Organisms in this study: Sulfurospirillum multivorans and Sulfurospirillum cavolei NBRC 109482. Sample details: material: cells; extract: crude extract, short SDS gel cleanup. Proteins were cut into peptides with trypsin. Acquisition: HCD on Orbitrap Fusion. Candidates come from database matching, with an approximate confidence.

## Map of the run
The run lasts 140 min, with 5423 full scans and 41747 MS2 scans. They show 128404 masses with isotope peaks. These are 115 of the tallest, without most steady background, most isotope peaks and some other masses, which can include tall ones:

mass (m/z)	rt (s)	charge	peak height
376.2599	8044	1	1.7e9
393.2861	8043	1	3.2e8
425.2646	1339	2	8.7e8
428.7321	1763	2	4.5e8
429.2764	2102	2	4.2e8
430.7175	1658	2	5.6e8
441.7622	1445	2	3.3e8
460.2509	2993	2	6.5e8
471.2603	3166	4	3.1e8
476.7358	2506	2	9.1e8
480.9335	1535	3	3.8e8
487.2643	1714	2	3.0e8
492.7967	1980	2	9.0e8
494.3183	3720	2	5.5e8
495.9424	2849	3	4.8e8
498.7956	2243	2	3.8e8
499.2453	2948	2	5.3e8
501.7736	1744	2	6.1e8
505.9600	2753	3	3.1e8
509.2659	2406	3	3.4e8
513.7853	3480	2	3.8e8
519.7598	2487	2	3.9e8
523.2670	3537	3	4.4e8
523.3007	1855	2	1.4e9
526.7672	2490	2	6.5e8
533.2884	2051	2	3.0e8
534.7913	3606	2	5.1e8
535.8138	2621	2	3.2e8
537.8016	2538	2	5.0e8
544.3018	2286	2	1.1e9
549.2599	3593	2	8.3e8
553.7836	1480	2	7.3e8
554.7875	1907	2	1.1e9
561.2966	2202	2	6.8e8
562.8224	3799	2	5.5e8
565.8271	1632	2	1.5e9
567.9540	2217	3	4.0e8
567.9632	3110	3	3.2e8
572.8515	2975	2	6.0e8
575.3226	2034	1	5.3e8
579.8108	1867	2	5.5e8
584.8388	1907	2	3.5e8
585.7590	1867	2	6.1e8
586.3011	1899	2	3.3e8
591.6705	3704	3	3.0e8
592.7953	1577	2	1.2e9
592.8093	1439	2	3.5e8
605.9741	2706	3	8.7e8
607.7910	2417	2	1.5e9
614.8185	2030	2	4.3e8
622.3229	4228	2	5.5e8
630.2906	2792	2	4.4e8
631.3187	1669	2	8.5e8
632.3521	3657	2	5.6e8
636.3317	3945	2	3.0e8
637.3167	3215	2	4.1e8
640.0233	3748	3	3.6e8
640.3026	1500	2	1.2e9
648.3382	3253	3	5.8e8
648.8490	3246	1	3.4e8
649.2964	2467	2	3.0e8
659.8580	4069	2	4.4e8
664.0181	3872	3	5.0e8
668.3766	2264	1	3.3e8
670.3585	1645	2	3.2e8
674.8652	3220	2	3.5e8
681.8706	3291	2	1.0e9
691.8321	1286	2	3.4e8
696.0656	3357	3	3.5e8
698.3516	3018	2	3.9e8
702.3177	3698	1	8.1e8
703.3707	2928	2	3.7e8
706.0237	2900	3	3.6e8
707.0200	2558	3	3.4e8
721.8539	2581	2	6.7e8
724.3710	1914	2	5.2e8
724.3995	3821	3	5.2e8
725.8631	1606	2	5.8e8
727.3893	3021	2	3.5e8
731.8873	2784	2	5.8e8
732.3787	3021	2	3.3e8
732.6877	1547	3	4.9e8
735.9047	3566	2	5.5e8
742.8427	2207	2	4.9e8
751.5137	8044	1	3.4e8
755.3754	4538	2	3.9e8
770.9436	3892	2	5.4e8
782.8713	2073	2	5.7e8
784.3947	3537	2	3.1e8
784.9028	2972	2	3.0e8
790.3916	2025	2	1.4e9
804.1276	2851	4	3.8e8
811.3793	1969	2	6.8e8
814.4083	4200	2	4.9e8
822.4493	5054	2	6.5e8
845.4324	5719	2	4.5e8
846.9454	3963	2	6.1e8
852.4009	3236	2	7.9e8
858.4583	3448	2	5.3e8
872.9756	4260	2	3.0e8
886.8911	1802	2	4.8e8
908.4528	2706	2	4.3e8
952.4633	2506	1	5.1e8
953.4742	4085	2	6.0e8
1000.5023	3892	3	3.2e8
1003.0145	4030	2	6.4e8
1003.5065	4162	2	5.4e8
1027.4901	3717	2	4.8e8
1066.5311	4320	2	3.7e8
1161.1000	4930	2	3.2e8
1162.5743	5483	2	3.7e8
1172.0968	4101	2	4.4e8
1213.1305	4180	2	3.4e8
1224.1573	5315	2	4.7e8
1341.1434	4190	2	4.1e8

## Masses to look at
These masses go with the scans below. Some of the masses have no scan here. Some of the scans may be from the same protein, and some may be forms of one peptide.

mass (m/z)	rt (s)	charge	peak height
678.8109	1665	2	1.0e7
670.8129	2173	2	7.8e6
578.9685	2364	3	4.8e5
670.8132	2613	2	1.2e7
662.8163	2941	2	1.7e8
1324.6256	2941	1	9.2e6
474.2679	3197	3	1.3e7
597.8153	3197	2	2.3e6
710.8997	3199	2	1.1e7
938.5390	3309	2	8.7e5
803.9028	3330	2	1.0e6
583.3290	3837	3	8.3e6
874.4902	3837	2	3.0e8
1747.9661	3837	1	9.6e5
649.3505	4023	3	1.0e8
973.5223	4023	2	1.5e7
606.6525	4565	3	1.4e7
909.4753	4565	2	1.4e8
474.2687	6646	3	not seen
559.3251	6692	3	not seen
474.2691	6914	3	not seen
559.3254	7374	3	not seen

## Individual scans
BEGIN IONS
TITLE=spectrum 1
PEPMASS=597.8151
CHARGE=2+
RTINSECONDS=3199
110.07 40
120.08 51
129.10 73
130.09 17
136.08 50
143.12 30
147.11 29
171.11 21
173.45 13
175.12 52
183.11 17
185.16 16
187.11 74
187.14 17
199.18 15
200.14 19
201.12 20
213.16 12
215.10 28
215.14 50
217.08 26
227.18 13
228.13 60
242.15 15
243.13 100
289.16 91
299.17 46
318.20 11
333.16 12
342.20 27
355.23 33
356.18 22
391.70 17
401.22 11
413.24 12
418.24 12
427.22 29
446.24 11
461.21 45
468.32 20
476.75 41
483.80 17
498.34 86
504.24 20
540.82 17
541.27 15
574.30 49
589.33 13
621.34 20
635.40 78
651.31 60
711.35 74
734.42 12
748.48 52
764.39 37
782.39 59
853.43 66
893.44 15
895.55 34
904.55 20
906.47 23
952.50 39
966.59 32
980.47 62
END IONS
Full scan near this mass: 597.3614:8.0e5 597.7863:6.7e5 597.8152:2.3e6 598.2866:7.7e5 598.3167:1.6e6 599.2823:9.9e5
Leading candidate: LEVAAHLGDNR, 99%
Source protein: ATP synthase subunit beta (atpD, A0AA86AK08)
Assignments: 243.13 b2+; 289.16 y2+; 711.35 y6+; 853.43 y8+; 782.39 y7+; 175.12 y1+; 215.14 a2+; 574.30 y5+; 461.21 y4+; 476.75 y9++; 110.07 imm(H); 952.50 y9+; 143.12 VA-CO internal; 427.22 y8++; 342.20 b3+; 906.47 b9+; 356.18 y6++; 171.11 VA internal; 621.34 b6+; 391.70 y7++; 541.27 y10++; 242.15 VAA internal; 413.24 b4+; 734.42 b7+

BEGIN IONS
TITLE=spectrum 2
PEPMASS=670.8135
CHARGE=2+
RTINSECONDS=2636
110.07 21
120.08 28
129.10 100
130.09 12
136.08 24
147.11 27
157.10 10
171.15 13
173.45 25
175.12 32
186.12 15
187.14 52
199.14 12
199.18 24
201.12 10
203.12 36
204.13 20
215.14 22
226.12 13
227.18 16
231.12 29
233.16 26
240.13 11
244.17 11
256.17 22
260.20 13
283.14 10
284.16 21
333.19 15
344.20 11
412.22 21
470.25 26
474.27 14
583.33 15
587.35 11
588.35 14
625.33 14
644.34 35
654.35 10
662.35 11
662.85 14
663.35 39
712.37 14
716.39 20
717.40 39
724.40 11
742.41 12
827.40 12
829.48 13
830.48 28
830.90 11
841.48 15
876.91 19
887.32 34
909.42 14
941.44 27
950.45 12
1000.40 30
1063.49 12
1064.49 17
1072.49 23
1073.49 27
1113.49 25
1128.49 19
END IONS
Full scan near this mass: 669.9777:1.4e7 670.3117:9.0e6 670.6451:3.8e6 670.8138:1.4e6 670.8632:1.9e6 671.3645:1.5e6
Leading candidate: TIAM(ox)DMSEGLTR, 55% / TIAMDM(ox)SEGLTR, 35%
These differ only in where the modification sits.
Source protein: ATP synthase subunit beta (atpD, A0AA86AK08)
Assignments for the first candidate: 187.14 a2+; 644.34 y6-H2O+; 175.12 y1+; 215.14 b2+; 662.35 y6+

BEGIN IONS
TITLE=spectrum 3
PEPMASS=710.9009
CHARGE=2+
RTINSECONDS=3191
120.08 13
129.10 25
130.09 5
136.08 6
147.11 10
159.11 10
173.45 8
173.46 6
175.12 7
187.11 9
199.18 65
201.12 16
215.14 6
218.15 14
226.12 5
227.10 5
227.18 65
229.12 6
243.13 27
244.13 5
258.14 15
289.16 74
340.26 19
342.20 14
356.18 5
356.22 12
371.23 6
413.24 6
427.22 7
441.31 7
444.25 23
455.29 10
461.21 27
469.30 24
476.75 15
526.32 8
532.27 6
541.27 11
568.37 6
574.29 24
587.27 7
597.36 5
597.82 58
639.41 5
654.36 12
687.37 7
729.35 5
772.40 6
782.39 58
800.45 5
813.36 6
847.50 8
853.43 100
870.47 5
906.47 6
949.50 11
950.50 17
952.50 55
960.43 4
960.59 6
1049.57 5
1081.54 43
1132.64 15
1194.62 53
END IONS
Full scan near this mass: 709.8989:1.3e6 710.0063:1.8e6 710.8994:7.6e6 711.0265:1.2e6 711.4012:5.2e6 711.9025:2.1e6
Relative to scan 1, the neutral mass is about 226.17 Da heavier. The peaks in common include scan 1's y5+, y6++, y7+, y8+, y8++, y9+, y9++ and y10++. Moved by the same mass: scan 1's b2+ to 469.30 (b4+ here), b3+ to 568.37 (b5+ here), b4+ to 639.41 (b6+ here), b6+ to 847.50 (b8+ here), b7+ to 960.59 (b9+ here).
Leading candidate: LILEVAAHLGDNR, 99%
Source protein: ATP synthase subunit beta (atpD, A0AA86AK08)
Assignments: 853.43 y8+; 289.16 y2+; 199.18 a2+; 227.18 b2+; 782.39 y7+; 597.82 y11++; 952.50 y9+; 1194.62 y11+; 1081.54 y10+; 243.13 LE internal; 461.21 y4+; 469.30 b4+; 574.29 y5+; 340.26 b3+; 201.12 EV-CO internal; 476.75 y9++; 1132.64 b11+; 342.20 LEV internal; 356.22 ILE internal; 654.36 y12++; 541.27 y10++; 455.29 ILEV internal; 847.50 b8+; 427.22 y8++; 441.31 a4+; 175.12 y1+; 413.24 LEVA internal; 568.37 b5+; 215.14 LE-CO internal; 229.12 EV internal; 532.27 y10-H2O++; 960.59 b9+; 639.41 b6+; 356.18 y6++

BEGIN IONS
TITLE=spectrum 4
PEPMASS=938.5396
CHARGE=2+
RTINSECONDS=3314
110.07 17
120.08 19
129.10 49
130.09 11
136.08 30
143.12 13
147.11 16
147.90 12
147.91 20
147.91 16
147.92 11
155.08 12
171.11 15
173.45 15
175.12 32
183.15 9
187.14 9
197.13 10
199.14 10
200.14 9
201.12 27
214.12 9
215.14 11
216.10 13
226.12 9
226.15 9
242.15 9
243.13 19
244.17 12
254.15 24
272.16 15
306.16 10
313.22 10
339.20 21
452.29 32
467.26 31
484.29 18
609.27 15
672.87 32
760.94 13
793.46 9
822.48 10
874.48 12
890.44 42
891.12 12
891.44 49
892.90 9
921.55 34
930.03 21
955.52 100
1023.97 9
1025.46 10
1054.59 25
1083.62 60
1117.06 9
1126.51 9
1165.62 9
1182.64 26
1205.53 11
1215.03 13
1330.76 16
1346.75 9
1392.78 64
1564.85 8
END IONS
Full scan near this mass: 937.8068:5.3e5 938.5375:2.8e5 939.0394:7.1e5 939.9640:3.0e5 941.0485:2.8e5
Leading candidate: KALGNPIQVPVGEEVLGR, 90%
Source protein: ATP synthase subunit beta (atpD, A0AA86AK08)
Assignments: 955.52 y9+; 1392.78 y13+; 921.55 b9+; 175.12 y1+; 467.26 b5-NH3+; 1182.64 y11+; 1054.59 y10+; 254.15 PVG internal; 339.20 PIQ internal; 930.03 parent-NH3++; 484.29 b5+; 313.22 b3+; 822.48 b8+; 242.15 ALG internal; 200.14 b2+; 1165.62 y11-NH3+

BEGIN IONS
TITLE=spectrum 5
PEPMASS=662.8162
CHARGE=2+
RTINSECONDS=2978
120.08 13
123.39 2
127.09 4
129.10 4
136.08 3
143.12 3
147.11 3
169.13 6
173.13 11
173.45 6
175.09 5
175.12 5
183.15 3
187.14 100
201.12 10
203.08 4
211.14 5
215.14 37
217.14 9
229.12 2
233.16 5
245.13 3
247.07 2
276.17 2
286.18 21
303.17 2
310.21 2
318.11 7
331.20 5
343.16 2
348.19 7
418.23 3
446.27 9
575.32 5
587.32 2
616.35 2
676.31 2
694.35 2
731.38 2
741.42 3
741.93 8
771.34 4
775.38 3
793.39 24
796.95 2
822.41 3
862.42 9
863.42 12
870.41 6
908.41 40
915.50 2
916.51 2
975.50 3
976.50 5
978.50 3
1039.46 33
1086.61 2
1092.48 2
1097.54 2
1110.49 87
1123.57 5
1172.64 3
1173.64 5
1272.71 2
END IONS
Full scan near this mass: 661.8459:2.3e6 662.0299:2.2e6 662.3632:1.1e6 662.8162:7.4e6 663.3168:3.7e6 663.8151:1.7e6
Leading candidate: TIAMDMSEGLTR, 99%
Source protein: ATP synthase subunit beta (atpD, A0AA86AK08)
Assignments: 187.14 a2+; 1110.49 y10+; 908.41 y8+; 215.14 b2+; 1039.46 y9+; 793.39 y7+; 286.18 b3+; 446.27 y4+; 318.11 AMD internal; 175.09 AM-CO internal; 175.12 y1+; 575.32 y5+; 203.08 AM internal; 775.38 y7-H2O+; 276.17 y2+; 247.07 MD internal; 1092.48 y10-H2O+
Further peaks fit a co-eluting peptide: IMEQPLVSGIALDKNQAR, charge 3, m/z 661.70; its peaks: 245.13 b2+; 616.35 y5+; 731.38 y6+; 915.50 y8+; 1172.64 y11+

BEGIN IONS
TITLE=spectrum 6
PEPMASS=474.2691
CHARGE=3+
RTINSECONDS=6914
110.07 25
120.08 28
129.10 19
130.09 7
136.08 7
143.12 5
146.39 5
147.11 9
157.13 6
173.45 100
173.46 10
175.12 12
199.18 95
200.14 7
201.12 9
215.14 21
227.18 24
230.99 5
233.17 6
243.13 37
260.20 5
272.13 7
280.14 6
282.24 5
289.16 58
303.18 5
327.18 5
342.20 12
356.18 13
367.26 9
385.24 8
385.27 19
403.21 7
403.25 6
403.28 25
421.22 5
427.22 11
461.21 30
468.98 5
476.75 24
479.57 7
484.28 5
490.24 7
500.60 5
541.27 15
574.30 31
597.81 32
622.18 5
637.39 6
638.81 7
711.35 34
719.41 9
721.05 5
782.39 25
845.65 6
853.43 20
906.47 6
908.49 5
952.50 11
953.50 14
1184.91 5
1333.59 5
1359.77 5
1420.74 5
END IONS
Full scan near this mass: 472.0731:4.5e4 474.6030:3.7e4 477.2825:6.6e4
The same neutral mass as scan 3, at another charge, but 62 min later. Recurring here: that scan's y6++, y7+, y8+, y8++, y9+, y9++, y10++ and y11++.
Leading candidate: LILEVAAHLGDNR, 99%
Source protein: ATP synthase subunit beta (atpD, A0AA86AK08)
Assignments: 199.18 a2+; 289.16 y2+; 243.13 LE internal; 711.35 y6+; 597.81 y11++; 574.30 y5+; 461.21 y4+; 782.39 y7+; 110.07 imm(H); 476.75 y9++; 227.18 b2+; 215.14 LE-CO internal; 853.43 y8+; 541.27 y10++; 356.18 y6++; 342.20 LEV internal; 175.12 y1+; 952.50 y9+; 427.22 y8++; 272.13 y2-NH3+; 280.14 AAH internal

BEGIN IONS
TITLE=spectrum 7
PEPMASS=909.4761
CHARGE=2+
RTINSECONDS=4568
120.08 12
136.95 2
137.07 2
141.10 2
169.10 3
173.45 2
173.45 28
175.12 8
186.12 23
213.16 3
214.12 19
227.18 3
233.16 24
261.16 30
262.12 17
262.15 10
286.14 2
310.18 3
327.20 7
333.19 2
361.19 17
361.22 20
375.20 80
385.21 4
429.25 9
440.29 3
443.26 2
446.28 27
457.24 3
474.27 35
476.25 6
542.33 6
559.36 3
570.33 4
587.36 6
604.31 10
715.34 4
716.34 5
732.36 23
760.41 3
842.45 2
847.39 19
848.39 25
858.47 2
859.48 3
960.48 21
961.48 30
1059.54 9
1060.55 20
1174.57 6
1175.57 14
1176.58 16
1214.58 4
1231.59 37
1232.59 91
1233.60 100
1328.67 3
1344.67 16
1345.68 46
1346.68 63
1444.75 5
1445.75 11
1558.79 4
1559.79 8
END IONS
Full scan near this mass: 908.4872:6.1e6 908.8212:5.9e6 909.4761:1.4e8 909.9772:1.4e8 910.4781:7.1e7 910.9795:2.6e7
Leading candidate: IFNVIGDVIDQGADVSR, 99%
Source protein: ATP synthase subunit beta (atpD, A0AA86AK08)
Assignments: 375.20 b3+; 1231.59 y12+; 474.27 b4+; 261.16 b2+; 446.28 a4+; 233.16 a2+; 732.36 y7+; 960.48 y9+; 361.22 y3+; 847.39 y8+; 361.19 FNV internal; 1344.67 y13+; 120.08 imm(F); 604.31 y6+; 262.15 y2+; 1059.54 y10+; 175.12 y1+; 327.20 NVI internal; 476.25 y4+; 1174.57 y11+; 587.36 b5+; 715.34 y7-NH3+; 385.21 VIGD internal; 570.33 b5-NH3+; 559.36 a5+; 457.24 b4-NH3+; 286.14 IGD internal; 858.47 b8+

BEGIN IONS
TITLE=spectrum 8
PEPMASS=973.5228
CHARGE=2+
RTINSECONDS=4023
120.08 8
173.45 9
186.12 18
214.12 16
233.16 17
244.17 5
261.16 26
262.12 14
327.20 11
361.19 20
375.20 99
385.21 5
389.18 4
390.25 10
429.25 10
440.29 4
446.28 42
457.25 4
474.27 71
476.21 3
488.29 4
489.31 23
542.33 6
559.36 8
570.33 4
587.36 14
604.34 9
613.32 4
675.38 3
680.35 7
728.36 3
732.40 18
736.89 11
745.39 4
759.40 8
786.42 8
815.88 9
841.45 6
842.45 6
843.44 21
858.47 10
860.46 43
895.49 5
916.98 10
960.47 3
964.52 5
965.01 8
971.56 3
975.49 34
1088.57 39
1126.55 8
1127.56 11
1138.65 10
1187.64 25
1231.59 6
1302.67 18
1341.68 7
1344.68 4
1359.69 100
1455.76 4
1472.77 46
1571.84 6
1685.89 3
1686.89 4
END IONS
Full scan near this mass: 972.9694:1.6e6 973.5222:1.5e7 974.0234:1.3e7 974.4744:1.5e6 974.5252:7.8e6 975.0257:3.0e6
Compared with scan 7, this peptide measures about 128.09 Da heavier. The peaks in common include scan 7's b2+, b3+, b4+, b5+ and b8+. Shifted by that mass: scan 7's y2+ to 390.25 (y3+ here), y3+ to 489.31 (y4+ here), y4+ to 604.34 (y5+ here), y6+ to 732.40 (y7+ here), y7+ to 860.46 (y8+ here).
Leading candidate: IFNVIGDVIDQGADVSRK, 99%
Source protein: ATP synthase subunit beta (atpD, A0AA86AK08)
Assignments: 1359.69 y13+; 375.20 b3+; 474.27 b4+; 1472.77 y14+; 860.46 y8+; 446.28 a4+; 1088.57 y10+; 975.49 y9+; 261.16 b2+; 1187.64 y11+; 489.31 y4+; 843.44 y16++; 361.19 FNV internal; 186.12 NV-CO internal; 1302.67 y12+; 732.40 y7+; 233.16 a2+; 214.12 NV internal; 587.36 b5+; 262.12 FN internal; 327.20 NVI internal; 736.89 y14++; 916.98 y17++; 390.25 y3+; 858.47 b8+; 604.34 y5+; 559.36 a5+; 120.08 imm(F); 786.42 y15++; 759.40 b7+; 965.01 parent-NH3++; 1341.68 y13-H2O+; 680.35 y13++; 842.45 y8-H2O+; 841.45 b8-NH3+; 1571.84 y15+; 964.52 parent-H2O++; 385.21 VIGD internal; 1686.89 y16+ iso1; 1455.76 y14-NH3+; 457.25 b4-NH3+; 570.33 b5-NH3+; 1685.89 y16+; 971.56 b9+; 675.38 y6+

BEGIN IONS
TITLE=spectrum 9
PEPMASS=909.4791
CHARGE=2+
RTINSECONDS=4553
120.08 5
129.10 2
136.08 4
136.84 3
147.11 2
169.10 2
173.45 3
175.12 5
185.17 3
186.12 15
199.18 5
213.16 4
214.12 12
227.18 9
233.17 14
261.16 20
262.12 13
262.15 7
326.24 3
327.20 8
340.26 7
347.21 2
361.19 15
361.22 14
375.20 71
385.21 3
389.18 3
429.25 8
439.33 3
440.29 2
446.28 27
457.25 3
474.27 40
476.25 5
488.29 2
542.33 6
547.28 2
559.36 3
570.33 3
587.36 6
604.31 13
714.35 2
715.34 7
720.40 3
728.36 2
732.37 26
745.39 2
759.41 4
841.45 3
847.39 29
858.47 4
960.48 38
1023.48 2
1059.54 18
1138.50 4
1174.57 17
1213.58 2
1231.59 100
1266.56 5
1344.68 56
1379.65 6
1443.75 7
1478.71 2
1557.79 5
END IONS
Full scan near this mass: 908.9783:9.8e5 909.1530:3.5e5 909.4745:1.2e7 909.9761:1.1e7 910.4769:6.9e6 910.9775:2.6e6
Same precursor as scan 7 and at about the same time. Recurring here: scan 7's y6+, y7+, y8+, y9+, y10+, y11+, y12+ and y13+.
Leading candidate: IFNVIGDVIDQGADVSR, 90%
Source protein: ATP synthase subunit beta (atpD, A0AA86AK08)
Assignments: 1231.59 y12+; 375.20 b3+; 1344.68 y13+; 474.27 b4+; 960.48 y9+; 847.39 y8+; 446.28 a4+; 732.37 y7+; 261.16 b2+; 1059.54 y10+; 1174.57 y11+; 186.12 NV-CO internal; 361.19 FNV internal; 233.17 a2+; 361.22 y3+; 262.12 FN internal; 604.31 y6+; 214.12 NV internal; 327.20 NVI internal; 262.15 y2+; 715.34 y7-NH3+; 1443.75 y14+; 587.36 b5+; 476.25 y4+; 1557.79 y15+; 120.08 imm(F); 175.12 y1+; 858.47 b8+; 213.16 VI internal; 759.41 b7+; 457.25 b4-NH3+; 185.17 VI-CO internal; 570.33 b5-NH3+; 385.21 VIGD internal; 559.36 a5+; 841.45 b8-NH3+; 714.35 y7-H2O+; 547.28 y5+; 1213.58 y12-H2O+; 347.21 a3+

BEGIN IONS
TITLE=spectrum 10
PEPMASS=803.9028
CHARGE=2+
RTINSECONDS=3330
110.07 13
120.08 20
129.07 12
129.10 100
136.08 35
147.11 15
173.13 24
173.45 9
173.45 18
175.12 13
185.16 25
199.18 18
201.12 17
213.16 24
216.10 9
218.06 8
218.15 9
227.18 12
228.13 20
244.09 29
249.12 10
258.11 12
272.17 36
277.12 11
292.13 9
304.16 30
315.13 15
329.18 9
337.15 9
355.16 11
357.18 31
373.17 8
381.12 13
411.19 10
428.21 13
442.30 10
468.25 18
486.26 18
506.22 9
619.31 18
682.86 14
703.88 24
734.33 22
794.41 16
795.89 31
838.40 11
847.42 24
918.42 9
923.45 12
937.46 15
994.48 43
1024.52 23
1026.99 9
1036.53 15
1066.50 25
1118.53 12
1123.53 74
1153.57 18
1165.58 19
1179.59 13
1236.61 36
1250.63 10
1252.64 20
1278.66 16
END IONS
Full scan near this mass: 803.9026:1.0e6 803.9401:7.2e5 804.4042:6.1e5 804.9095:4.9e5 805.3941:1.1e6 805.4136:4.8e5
Leading candidate: INEAIEVNYEVEGK, 99%
Source protein: ATP synthase subunit beta (atpD, A0AA86AK08)
Assignments: 129.10 y1-H2O+; 136.08 imm(Y); 357.18 b3+; 1066.50 y9+; 228.13 b2+; 937.46 y8+; 147.11 y1+; 428.21 b4+; 1179.59 y10+; 838.40 y7+; 411.19 b4-NH3+; 1250.63 y11+; 329.18 a3+
Further peaks fit a co-eluting peptide: EDKIEFIDLSDER, charge 2, m/z 804.89; its peaks: 175.12 y1+; 304.16 y2+; 373.17 b3+; 486.26 b4+; 506.22 y4+; 619.31 y5+; 734.33 y6+; 847.42 y7+; 994.48 y8+; 1123.53 y9+; 1236.61 y10+

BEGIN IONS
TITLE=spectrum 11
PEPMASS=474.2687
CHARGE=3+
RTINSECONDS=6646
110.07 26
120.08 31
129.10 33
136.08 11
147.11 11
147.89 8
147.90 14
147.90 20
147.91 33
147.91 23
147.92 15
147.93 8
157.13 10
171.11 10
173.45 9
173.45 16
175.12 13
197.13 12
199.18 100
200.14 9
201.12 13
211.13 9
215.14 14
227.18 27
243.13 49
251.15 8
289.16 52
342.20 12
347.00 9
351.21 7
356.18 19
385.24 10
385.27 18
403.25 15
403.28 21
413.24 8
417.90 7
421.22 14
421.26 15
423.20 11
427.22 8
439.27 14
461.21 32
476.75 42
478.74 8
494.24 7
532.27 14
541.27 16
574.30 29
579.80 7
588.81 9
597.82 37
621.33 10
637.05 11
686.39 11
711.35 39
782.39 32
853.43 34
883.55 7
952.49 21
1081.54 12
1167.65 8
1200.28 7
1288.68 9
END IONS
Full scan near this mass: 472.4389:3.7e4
Same precursor as scan 6, but 4 min earlier. Recurring here: that scan's y6++, y7+, y8+, y8++, y9+, y9++, y10++ and y11++.
Leading candidate: LILEVAAHLGDNR, 99%
Source protein: ATP synthase subunit beta (atpD, A0AA86AK08)
Assignments: 199.18 a2+; 289.16 y2+; 243.13 LE internal; 476.75 y9++; 711.35 y6+; 597.82 y11++; 853.43 y8+; 461.21 y4+; 782.39 y7+; 574.30 y5+; 227.18 b2+; 110.07 imm(H); 952.49 y9+; 356.18 y6++; 541.27 y10++; 215.14 LE-CO internal; 532.27 y10-H2O++; 175.12 y1+; 1081.54 y10+; 342.20 LEV internal; 423.20 HLGD internal; 171.11 VA internal; 588.81 y11-H2O++; 427.22 y8++; 413.24 LEVA internal; 251.15 HL internal

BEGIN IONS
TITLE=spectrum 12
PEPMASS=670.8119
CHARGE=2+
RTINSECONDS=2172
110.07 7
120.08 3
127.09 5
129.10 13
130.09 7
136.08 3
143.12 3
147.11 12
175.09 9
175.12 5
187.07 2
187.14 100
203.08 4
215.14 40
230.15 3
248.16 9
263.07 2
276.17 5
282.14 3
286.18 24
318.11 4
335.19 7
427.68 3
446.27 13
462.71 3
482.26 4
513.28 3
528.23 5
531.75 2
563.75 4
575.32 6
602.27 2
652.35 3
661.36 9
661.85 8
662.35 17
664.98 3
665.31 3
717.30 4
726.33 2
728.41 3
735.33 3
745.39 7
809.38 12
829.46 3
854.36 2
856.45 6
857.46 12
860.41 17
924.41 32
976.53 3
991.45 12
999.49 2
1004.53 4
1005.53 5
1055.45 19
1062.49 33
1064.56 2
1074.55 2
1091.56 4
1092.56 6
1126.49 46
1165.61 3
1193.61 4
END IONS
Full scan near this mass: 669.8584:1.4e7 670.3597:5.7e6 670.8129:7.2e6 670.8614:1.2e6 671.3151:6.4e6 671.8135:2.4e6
Compared with scan 5, the neutral mass is about 15.99 Da heavier. Shared peaks include scan 5's b2+, b3+, y1+, y2+, y4+ and y5+. Moved by the same mass: that scan's y7+ to 809.38, y8+ to 924.41, y9+ to 1055.45, y10+ to 1126.49.
Leading candidate: TIAMDM(ox)SEGLTR, 99%
Source protein: ATP synthase subunit beta (atpD, A0AA86AK08)
Assignments: 187.14 a2+; 1126.49 y10+; 215.14 b2+; 1062.49 y10-CH4SO+; 924.41 y8+; 286.18 b3+; 1055.45 y9+; 662.35 y6+; 860.41 y8-CH4SO+; 446.27 y4+; 809.38 y7+; 991.45 y9-CH4SO+; 175.09 AM-CO internal; 745.39 y7-CH4SO+; 575.32 y5+; 175.12 y1+; 528.23 y9++; 276.17 y2+; 203.08 AM internal; 318.11 AMD internal; 563.75 y10++; 462.71 y8++; 263.07 DM(ox) internal; 187.07 EG internal; 531.75 y10-CH4SO++

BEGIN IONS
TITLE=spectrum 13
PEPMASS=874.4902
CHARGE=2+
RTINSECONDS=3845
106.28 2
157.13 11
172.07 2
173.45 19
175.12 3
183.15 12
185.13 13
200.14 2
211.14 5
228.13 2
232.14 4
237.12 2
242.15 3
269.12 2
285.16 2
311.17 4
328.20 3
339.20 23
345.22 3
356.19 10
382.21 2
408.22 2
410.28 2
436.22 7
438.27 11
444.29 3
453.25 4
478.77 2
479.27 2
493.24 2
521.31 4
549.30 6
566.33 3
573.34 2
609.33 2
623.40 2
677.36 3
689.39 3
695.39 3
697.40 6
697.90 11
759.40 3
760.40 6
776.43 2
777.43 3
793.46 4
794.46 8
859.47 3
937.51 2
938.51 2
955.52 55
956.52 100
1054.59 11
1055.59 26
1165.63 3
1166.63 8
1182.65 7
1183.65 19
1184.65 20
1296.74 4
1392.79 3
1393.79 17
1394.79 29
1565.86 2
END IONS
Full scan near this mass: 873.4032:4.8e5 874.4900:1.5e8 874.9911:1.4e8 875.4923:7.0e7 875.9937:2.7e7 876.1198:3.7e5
Against scan 4, this peptide measures about 128.10 Da lighter. The peaks in common include scan 4's y1+, y9+, y10+, y11+ and y13+. Shifted by that mass: scan 4's b3+ to 185.13 (b2+ here), b5+ to 356.19 (b4+ here), b9+ to 793.46 (b8+ here).
Leading candidate: ALGNPIQVPVGEEVLGR, 99%
Source protein: ATP synthase subunit beta (atpD, A0AA86AK08)
Assignments: 955.52 y9+; 339.20 PIQ internal; 185.13 b2+; 157.13 a2+; 1054.59 y10+; 438.27 PIQV internal; 356.19 b4+; 1182.65 y11+; 436.22 b5-NH3+; 549.30 b6-NH3+; 793.46 b8+; 453.25 b5+; 232.14 y2+; 242.15 b3+; 1392.79 y13+; 566.33 b6+; 175.12 y1+; 328.20 y3-NH3+; 759.40 y7+; 677.36 b7-NH3+; 345.22 y3+; 444.29 y4+; 285.16 LGN internal; 269.12 GNP internal; 573.34 y5+; 938.51 y9-H2O+ iso1; 382.21 LGNP internal; 776.43 b8-NH3+; 937.51 y9-H2O+

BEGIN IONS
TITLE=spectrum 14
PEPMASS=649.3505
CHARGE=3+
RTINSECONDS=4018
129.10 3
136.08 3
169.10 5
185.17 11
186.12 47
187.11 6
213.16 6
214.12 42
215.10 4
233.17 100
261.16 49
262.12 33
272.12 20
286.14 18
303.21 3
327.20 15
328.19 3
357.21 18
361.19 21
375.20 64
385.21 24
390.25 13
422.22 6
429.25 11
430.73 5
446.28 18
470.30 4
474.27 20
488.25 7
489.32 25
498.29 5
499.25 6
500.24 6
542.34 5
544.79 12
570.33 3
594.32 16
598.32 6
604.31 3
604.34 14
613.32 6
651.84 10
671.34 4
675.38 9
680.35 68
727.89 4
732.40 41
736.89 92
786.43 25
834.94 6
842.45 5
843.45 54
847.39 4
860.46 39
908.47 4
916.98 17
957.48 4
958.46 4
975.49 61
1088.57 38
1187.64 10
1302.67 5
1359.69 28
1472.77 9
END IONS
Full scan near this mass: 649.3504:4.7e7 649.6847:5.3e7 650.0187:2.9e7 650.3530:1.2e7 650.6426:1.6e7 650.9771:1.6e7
The same neutral mass as scan 8, in a different charge state and at about the same time. Recurring here: that scan's y12+, y13+, y13++, y14+, y14++, y15++, y16++ and y17++.
Leading candidate: IFNVIGDVIDQGADVSRK, 99%
Source protein: ATP synthase subunit beta (atpD, A0AA86AK08)
Assignments: 233.17 a2+; 736.89 y14++; 680.35 y13++; 375.20 b3+; 975.49 y9+; 843.45 y16++; 261.16 b2+; 186.12 NV-CO internal; 214.12 NV internal; 732.40 y7+; 860.46 y8+; 1088.57 y10+; 262.12 FN internal; 1359.69 y13+; 786.43 y15++; 489.32 y4+; 385.21 VIGD internal; 361.19 FNV internal; 474.27 b4+; 272.12 GDV internal; 286.14 IGD internal; 446.28 a4+; 916.98 y17++; 594.32 y11++; 327.20 NVI internal; 604.34 y5+; 390.25 y3+; 544.79 y10++; 185.17 VI-CO internal; 651.84 y12++; 1187.64 y11+; 1472.77 y14+; 675.38 y6+; 488.25 y9++; 213.16 VI internal; 187.11 VS internal; 422.22 y8-NH3++; 834.94 y16-NH3++; 169.10 VS-H2O internal; 430.73 y8++; 1302.67 y12+; 842.45 y8-H2O+; 908.47 y17-NH3++; 957.48 y9-H2O+; 958.46 y9-NH3+; 215.10 DV internal; 727.89 y14-H2O++; 671.34 y13-H2O++; 129.10 y1-H2O+; 570.33 b5-NH3+; 328.19 DVI internal; 303.21 y2+

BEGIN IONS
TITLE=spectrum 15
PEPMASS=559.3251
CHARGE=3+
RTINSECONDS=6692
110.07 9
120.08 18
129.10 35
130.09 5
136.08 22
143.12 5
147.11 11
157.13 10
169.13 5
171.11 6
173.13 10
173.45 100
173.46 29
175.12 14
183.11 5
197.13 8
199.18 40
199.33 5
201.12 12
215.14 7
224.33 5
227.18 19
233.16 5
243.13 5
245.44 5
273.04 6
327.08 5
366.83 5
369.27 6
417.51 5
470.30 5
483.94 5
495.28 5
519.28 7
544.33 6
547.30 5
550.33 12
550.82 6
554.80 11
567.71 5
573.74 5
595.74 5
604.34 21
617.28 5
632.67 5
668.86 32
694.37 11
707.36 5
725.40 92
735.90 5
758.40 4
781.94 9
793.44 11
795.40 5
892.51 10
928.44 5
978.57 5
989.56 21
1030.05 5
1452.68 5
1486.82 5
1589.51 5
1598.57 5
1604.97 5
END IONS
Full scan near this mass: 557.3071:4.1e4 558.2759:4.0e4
Against scan 3, the neutral mass is about 255.17 Da heavier. Shared peaks include that scan's b2+ and y1+. Moved by the same mass, divided by the ion's charge: that scan's y2+ to 544.33 (y4+ here), y8++ to 554.80 (y10++ here), y9++ to 604.34 (y11++ here), y10++ to 668.86 (y12++ here), y11++ to 725.40 (y13++ here).
Leading candidate: LILEVAAHLGDNRVR, 99%
Source protein: ATP synthase subunit beta (atpD, A0AA86AK08)
Assignments: 725.40 y13++; 199.18 a2+; 668.86 y12++; 604.34 y11++; 227.18 b2+; 175.12 y1+; 554.80 y10++; 110.07 imm(H); 781.94 y14++; 519.28 y9++; 544.33 y4+; 483.94 y13+++

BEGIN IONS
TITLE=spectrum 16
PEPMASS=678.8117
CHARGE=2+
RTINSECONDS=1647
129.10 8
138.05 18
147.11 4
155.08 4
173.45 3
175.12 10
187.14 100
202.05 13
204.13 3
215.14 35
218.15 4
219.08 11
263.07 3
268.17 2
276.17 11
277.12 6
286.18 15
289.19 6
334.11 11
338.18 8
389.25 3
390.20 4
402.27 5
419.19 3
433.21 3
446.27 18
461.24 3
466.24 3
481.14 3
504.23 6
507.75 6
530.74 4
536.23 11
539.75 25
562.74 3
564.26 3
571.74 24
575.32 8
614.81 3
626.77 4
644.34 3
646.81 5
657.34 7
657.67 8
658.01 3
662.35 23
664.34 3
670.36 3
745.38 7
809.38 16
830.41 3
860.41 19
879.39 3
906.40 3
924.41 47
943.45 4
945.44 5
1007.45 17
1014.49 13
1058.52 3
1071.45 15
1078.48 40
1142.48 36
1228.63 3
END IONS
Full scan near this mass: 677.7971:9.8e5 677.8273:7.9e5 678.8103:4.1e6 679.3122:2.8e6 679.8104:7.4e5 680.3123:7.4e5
Against scan 12, the neutral mass is about 16.00 Da heavier. Recurring here: scan 12's b3+, y1+, y2+, y4+, y5+, y6+, y7+ and y8+. Moved by the same mass, divided by the ion's charge: that scan's y9+ to 1071.45, y9++ to 536.23, y10+ to 1142.48, y10++ to 571.74.
Leading candidate: TIAM(ox)DM(ox)SEGLTR, 99%
Source protein: ATP synthase subunit beta (atpD, A0AA86AK08)
Assignments: 187.14 a2+; 924.41 y8+; 1078.48 y10-CH4SO+; 1142.48 y10+; 215.14 b2+; 539.75 y10-CH4SO++; 571.74 y10++; 662.35 y6+; 860.41 y8-CH4SO+; 446.27 y4+; 1007.45 y9-CH4SO+; 809.38 y7+; 286.18 b3+; 1071.45 y9+; 276.17 y2+; 536.23 y9++; 219.08 AM(ox) internal; 334.11 AM(ox)D internal; 175.12 y1+; 575.32 y5+; 745.38 y7-CH4SO+; 504.23 y9-CH4SO++; 646.81 parent-CH4SO++; 263.07 M(ox)D internal; 562.74 y10-H2O++; 389.25 y3+; 481.14 AM(ox)DM(ox) internal; 433.21 b4+; 644.34 y6-H2O+; 906.40 y8-H2O+; 268.17 b3-H2O+

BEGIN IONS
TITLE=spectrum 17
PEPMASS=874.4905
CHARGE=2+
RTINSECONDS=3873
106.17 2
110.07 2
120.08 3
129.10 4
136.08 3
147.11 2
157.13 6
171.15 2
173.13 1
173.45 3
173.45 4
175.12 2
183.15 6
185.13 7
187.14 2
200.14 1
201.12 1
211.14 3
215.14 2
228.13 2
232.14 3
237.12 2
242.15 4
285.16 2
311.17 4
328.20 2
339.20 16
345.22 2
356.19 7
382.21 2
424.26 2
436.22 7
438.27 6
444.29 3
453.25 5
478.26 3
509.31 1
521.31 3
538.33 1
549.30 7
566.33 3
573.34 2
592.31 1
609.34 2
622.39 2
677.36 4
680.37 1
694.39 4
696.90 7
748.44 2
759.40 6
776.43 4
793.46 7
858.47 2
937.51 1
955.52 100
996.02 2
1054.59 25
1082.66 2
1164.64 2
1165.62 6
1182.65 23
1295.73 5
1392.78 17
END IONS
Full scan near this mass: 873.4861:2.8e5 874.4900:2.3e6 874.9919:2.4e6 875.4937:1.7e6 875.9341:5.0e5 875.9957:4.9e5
The same precursor as scan 13 and at about the same time. Shared peaks include scan 13's y3+, y4+, y5+, y7+, y9+, y10+, y11+ and y13+.
Leading candidate: ALGNPIQVPVGEEVLGR, 99%
Source protein: ATP synthase subunit beta (atpD, A0AA86AK08)
Assignments: 955.52 y9+; 1054.59 y10+; 1182.65 y11+; 1392.78 y13+; 339.20 PIQ internal; 185.13 b2+; 696.90 y13++; 356.19 b4+; 793.46 b8+; 549.30 b6-NH3+; 436.22 b5-NH3+; 157.13 a2+; 438.27 PIQV internal; 183.15 PI-CO internal; 1165.62 y11-NH3+; 759.40 y7+; 1295.73 y12+; 453.25 b5+; 776.43 b8-NH3+; 694.39 b7+; 677.36 b7-NH3+; 242.15 b3+; 566.33 b6+; 211.14 PI internal; 478.26 y9++; 232.14 y2+; 444.29 y4+; 175.12 y1+; 573.34 y5+; 345.22 y3+; 228.13 QV internal; 285.16 LGN internal; 858.47 y8+; 328.20 y3-NH3+; 1164.64 y11-H2O+; 382.21 LGNP internal; 424.26 QVPV internal; 937.51 y9-H2O+; 200.14 QV-CO internal; 538.33 a6+

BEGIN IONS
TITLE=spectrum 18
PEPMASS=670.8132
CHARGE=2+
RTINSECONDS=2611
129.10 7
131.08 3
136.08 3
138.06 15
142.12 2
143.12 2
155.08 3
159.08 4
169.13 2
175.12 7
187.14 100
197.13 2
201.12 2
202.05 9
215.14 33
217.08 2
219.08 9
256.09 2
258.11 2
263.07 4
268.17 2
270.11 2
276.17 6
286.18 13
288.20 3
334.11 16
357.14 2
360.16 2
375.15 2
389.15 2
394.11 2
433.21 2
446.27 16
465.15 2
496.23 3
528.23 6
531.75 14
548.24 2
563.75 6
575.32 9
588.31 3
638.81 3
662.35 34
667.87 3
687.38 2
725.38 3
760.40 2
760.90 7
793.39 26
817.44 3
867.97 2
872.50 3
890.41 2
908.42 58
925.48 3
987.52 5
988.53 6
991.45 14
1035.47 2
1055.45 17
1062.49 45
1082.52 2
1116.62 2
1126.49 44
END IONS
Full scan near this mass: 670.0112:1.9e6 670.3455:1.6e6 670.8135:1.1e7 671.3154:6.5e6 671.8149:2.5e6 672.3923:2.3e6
Same precursor as scan 12, but 7 min later. A modification may sit on another residue here, which would move the fragments between the two sites. Shared peaks include that scan's y2+, y4+, y5+, y6+, y9+, y9++, y10+ and y10++.
Leading candidate: TIAM(ox)DMSEGLTR, 99%
Source protein: ATP synthase subunit beta (atpD, A0AA86AK08)
Assignments: 187.14 a2+; 908.42 y8+; 1062.49 y10-CH4SO+; 1126.49 y10+; 662.35 y6+; 215.14 b2+; 793.39 y7+; 1055.45 y9+; 446.27 y4+; 334.11 AM(ox)D internal; 531.75 y10-CH4SO++; 991.45 y9-CH4SO+; 286.18 b3+; 219.08 AM(ox) internal; 575.32 y5+; 175.12 y1+; 563.75 y10++; 276.17 y2+; 528.23 y9++; 263.07 M(ox)D internal; 638.81 parent-CH4SO++; 496.23 y9-CH4SO++; 268.17 b3-H2O+; 890.41 y8-H2O+; 433.21 b4+; 394.11 M(ox)DM internal; 465.15 AM(ox)DM internal; 548.24 b5+; 217.08 SE internal; 197.13 b2-H2O+

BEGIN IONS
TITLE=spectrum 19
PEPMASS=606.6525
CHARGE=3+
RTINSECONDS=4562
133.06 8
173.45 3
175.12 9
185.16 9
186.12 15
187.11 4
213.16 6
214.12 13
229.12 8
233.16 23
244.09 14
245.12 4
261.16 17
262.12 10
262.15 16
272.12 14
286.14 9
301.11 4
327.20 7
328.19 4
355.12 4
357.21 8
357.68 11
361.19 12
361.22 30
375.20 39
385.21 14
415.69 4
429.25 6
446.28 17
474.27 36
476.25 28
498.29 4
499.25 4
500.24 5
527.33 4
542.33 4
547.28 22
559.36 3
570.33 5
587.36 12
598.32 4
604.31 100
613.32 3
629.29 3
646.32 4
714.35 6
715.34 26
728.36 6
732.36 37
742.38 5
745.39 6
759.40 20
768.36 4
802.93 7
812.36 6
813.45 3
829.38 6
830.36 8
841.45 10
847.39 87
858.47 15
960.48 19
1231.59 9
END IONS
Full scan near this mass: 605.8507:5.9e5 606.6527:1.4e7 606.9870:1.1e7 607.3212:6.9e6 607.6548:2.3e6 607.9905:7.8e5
The same neutral mass as scan 7, at another charge and at about the same time. The peaks in common include scan 7's y2+, y3+, y4+, y6+, y7+, y8+, y9+ and y12+.
Leading candidate: IFNVIGDVIDQGADVSR, 99%
Source protein: ATP synthase subunit beta (atpD, A0AA86AK08)
Assignments: 604.31 y6+; 847.39 y8+; 375.20 b3+; 732.36 y7+; 474.27 b4+; 361.22 y3+; 476.25 y4+; 715.34 y7-NH3+; 233.16 a2+; 547.28 y5+; 759.40 b7+; 960.48 y9+; 446.28 a4+; 261.16 b2+; 262.15 y2+; 858.47 b8+; 186.12 NV-CO internal; 244.09 DQ internal; 272.12 GDV internal; 385.21 VIGD internal; 214.12 NV internal; 587.36 b5+; 361.19 FNV internal; 357.68 y7-H2O++; 262.12 FN internal; 841.45 b8-NH3+; 185.16 VI-CO internal; 175.12 y1+; 286.14 IGD internal; 1231.59 y12+; 229.12 ID internal; 830.36 y8-NH3+; 327.20 NVI internal; 714.35 y7-H2O+; 213.16 VI internal; 829.38 y8-H2O+; 742.38 b7-NH3+; 570.33 b5-NH3+; 328.19 DVI internal; 187.11 VS internal; 301.11 DQG internal; 415.69 y8-NH3++; 245.12 y2-NH3+; 559.36 a5+

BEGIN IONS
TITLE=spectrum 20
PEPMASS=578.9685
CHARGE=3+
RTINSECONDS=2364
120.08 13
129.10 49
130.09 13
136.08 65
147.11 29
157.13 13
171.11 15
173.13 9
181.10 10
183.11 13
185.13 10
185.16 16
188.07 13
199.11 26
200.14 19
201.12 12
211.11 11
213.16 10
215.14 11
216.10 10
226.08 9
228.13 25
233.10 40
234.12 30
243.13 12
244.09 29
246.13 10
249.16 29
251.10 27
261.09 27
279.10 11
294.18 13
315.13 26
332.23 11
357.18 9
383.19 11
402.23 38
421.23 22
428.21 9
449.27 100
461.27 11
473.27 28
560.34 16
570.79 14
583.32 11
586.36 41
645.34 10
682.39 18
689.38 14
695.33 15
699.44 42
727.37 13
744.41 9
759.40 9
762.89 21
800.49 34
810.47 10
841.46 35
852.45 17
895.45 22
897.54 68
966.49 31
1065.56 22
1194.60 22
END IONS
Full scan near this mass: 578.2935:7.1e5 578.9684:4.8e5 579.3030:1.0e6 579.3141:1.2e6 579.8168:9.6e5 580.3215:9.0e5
Against scan 10, this peptide measures about 128.09 Da heavier. The peaks in common include scan 10's b2+, b3+, b4+ and y1+. Shifted by that mass: that scan's y7+ to 966.49 (y8+ here), y8+ to 1065.56 (y9+ here), y9+ to 1194.60 (y10+ here).
Leading candidate: INEAIEVNYEVEGKK, 99%
Source protein: ATP synthase subunit beta (atpD, A0AA86AK08)
Assignments: 136.08 imm(Y); 129.10 y1-H2O+; 966.49 y8+; 147.11 y1+; 315.13 NEA internal; 228.13 b2+; 1194.60 y10+; 1065.56 y9+; 200.14 a2+; 852.45 y7+; 560.34 y5+; 689.38 y6+; 130.09 y1-NH3+; 332.23 y3+; 461.27 y4+; 211.11 b2-NH3+; 645.34 y11-H2O++; 357.18 b3+; 428.21 b4+

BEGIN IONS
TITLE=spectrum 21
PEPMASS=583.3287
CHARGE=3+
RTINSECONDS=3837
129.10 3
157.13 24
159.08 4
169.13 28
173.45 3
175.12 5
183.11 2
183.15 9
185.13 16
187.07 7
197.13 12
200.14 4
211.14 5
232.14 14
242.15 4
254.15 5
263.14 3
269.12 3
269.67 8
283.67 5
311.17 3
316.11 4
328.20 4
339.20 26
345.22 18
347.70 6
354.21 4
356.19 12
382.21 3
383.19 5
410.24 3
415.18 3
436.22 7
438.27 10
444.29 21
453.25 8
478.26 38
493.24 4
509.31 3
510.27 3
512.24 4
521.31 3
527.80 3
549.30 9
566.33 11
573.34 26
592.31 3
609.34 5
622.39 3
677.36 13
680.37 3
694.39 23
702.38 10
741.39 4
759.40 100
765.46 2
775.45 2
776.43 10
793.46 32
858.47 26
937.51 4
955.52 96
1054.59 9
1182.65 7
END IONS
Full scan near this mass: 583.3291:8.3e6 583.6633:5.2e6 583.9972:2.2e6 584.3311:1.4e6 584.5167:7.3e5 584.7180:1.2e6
The same neutral mass as scan 13, in a different charge state and at about the same time. The peaks in common include scan 13's y2+, y3+, y4+, y5+, y7+, y9+, y10+ and y11+.
Leading candidate: ALGNPIQVPVGEEVLGR, 99%
Source protein: ATP synthase subunit beta (atpD, A0AA86AK08)
Assignments: 759.40 y7+; 955.52 y9+; 478.26 y9++; 793.46 b8+; 169.13 VP-CO internal; 858.47 y8+; 339.20 PIQ internal; 573.34 y5+; 157.13 a2+; 694.39 b7+; 444.29 y4+; 345.22 y3+; 185.13 b2+; 232.14 y2+; 677.36 b7-NH3+; 356.19 b4+; 197.13 VP internal; 566.33 b6+; 702.38 y6+; 438.27 PIQV internal; 776.43 b8-NH3+; 1054.59 y10+; 549.30 b6-NH3+; 183.15 PI-CO internal; 453.25 b5+; 187.07 GE internal; 436.22 b5-NH3+; 1182.65 y11+; 211.14 PI internal; 383.19 PVGE internal; 175.12 y1+; 254.15 PVG internal; 242.15 b3+; 328.20 y3-NH3+; 741.39 y7-H2O+; 937.51 y9-H2O+; 159.08 GE-CO internal; 512.24 PVGEE internal; 316.11 GEE internal; 382.21 LGNP internal; 527.80 y10++; 269.12 GNP internal; 415.18 VGEE internal; 765.46 a8+; 775.45 b8-H2O+

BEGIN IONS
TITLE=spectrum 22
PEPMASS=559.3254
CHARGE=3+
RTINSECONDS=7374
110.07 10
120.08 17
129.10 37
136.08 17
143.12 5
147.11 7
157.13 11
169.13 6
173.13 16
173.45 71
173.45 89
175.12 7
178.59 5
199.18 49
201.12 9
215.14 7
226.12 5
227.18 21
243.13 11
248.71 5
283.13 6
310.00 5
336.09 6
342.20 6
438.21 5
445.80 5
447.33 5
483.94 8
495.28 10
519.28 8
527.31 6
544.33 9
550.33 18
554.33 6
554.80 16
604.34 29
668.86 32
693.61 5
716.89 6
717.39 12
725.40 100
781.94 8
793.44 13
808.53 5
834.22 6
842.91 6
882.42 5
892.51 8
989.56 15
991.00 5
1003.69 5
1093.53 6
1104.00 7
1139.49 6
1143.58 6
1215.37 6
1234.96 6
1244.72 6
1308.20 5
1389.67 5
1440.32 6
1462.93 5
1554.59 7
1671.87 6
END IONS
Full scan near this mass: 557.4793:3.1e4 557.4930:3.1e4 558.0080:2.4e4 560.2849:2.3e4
Same precursor as scan 15, but 11 min later. The peaks in common include that scan's y4+, y9++, y10++, y11++, y12++, y13++, y13+++ and y14++.
Leading candidate: LILEVAAHLGDNRVR, 99%
Source protein: ATP synthase subunit beta (atpD, A0AA86AK08)
Assignments: 725.40 y13++; 199.18 a2+; 668.86 y12++; 604.34 y11++; 227.18 b2+; 554.80 y10++; 110.07 imm(H); 544.33 y4+; 781.94 y14++; 519.28 y9++; 483.94 y13+++; 175.12 y1+; 342.20 LEV internal; 527.31 y4-NH3+; 716.89 y13-NH3++

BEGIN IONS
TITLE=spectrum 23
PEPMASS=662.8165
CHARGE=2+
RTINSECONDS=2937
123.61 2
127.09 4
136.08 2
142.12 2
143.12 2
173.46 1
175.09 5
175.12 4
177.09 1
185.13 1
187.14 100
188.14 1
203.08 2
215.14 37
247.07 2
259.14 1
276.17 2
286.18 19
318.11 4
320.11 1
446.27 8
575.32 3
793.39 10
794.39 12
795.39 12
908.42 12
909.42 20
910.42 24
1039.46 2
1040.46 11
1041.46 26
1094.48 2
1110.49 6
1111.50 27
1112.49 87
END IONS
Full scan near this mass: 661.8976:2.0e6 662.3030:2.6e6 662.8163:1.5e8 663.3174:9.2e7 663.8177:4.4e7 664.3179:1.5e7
Same precursor as scan 5. Recurring here: scan 5's y1+, y2+, y4+, y5+, y7+, y8+, y9+ and y10+.
Leading candidate: TIAMDMSEGLTR, 99%
Source protein: ATP synthase subunit beta (atpD, A0AA86AK08)
Assignments: 187.14 a2+; 215.14 b2+; 286.18 b3+; 908.42 y8+; 793.39 y7+; 446.27 y4+; 1110.49 y10+; 175.09 AM-CO internal; 318.11 AMD internal; 175.12 y1+; 575.32 y5+; 276.17 y2+; 1039.46 y9+; 203.08 AM internal; 247.07 MD internal; 259.14 y2-NH3+; 185.13 IA internal

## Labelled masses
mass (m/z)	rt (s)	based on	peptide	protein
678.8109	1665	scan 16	TIAM(ox)DM(ox)SEGLTR	atpD
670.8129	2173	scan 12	TIAMDM(ox)SEGLTR	atpD
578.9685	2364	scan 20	INEAIEVNYEVEGKK	atpD
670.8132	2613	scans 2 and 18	TIAM(ox)DMSEGLTR	atpD
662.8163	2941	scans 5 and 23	TIAMDMSEGLTR	atpD
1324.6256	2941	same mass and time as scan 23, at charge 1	TIAMDMSEGLTR	atpD
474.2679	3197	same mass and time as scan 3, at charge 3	LILEVAAHLGDNR	atpD
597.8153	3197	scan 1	LEVAAHLGDNR	atpD
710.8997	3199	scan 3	LILEVAAHLGDNR	atpD
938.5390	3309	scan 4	KALGNPIQVPVGEEVLGR	atpD
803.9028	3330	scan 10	INEAIEVNYEVEGK	atpD
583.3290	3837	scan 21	ALGNPIQVPVGEEVLGR	atpD
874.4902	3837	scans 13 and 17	ALGNPIQVPVGEEVLGR	atpD
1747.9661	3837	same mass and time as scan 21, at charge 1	ALGNPIQVPVGEEVLGR	atpD
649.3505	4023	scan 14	IFNVIGDVIDQGADVSRK	atpD
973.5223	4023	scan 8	IFNVIGDVIDQGADVSRK	atpD
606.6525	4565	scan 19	IFNVIGDVIDQGADVSR	atpD
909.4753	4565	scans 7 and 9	IFNVIGDVIDQGADVSR	atpD
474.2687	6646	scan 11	LILEVAAHLGDNR	atpD
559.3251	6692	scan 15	LILEVAAHLGDNRVR	atpD
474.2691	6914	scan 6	LILEVAAHLGDNR	atpD
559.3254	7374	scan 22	LILEVAAHLGDNRVR	atpD

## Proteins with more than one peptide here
- Scans 1, 2, 3, 4, 5, 6, 7, 8, 9, 10, 11, 12, 13, 14, 15, 16, 17, 18, 19, 20, 21, 22 and 23: 10 peptides of ATP synthase subunit beta (atpD, A0AA86AK08). These scans cover residues 24-38, 41-67 and 72-107 of its 465 residues.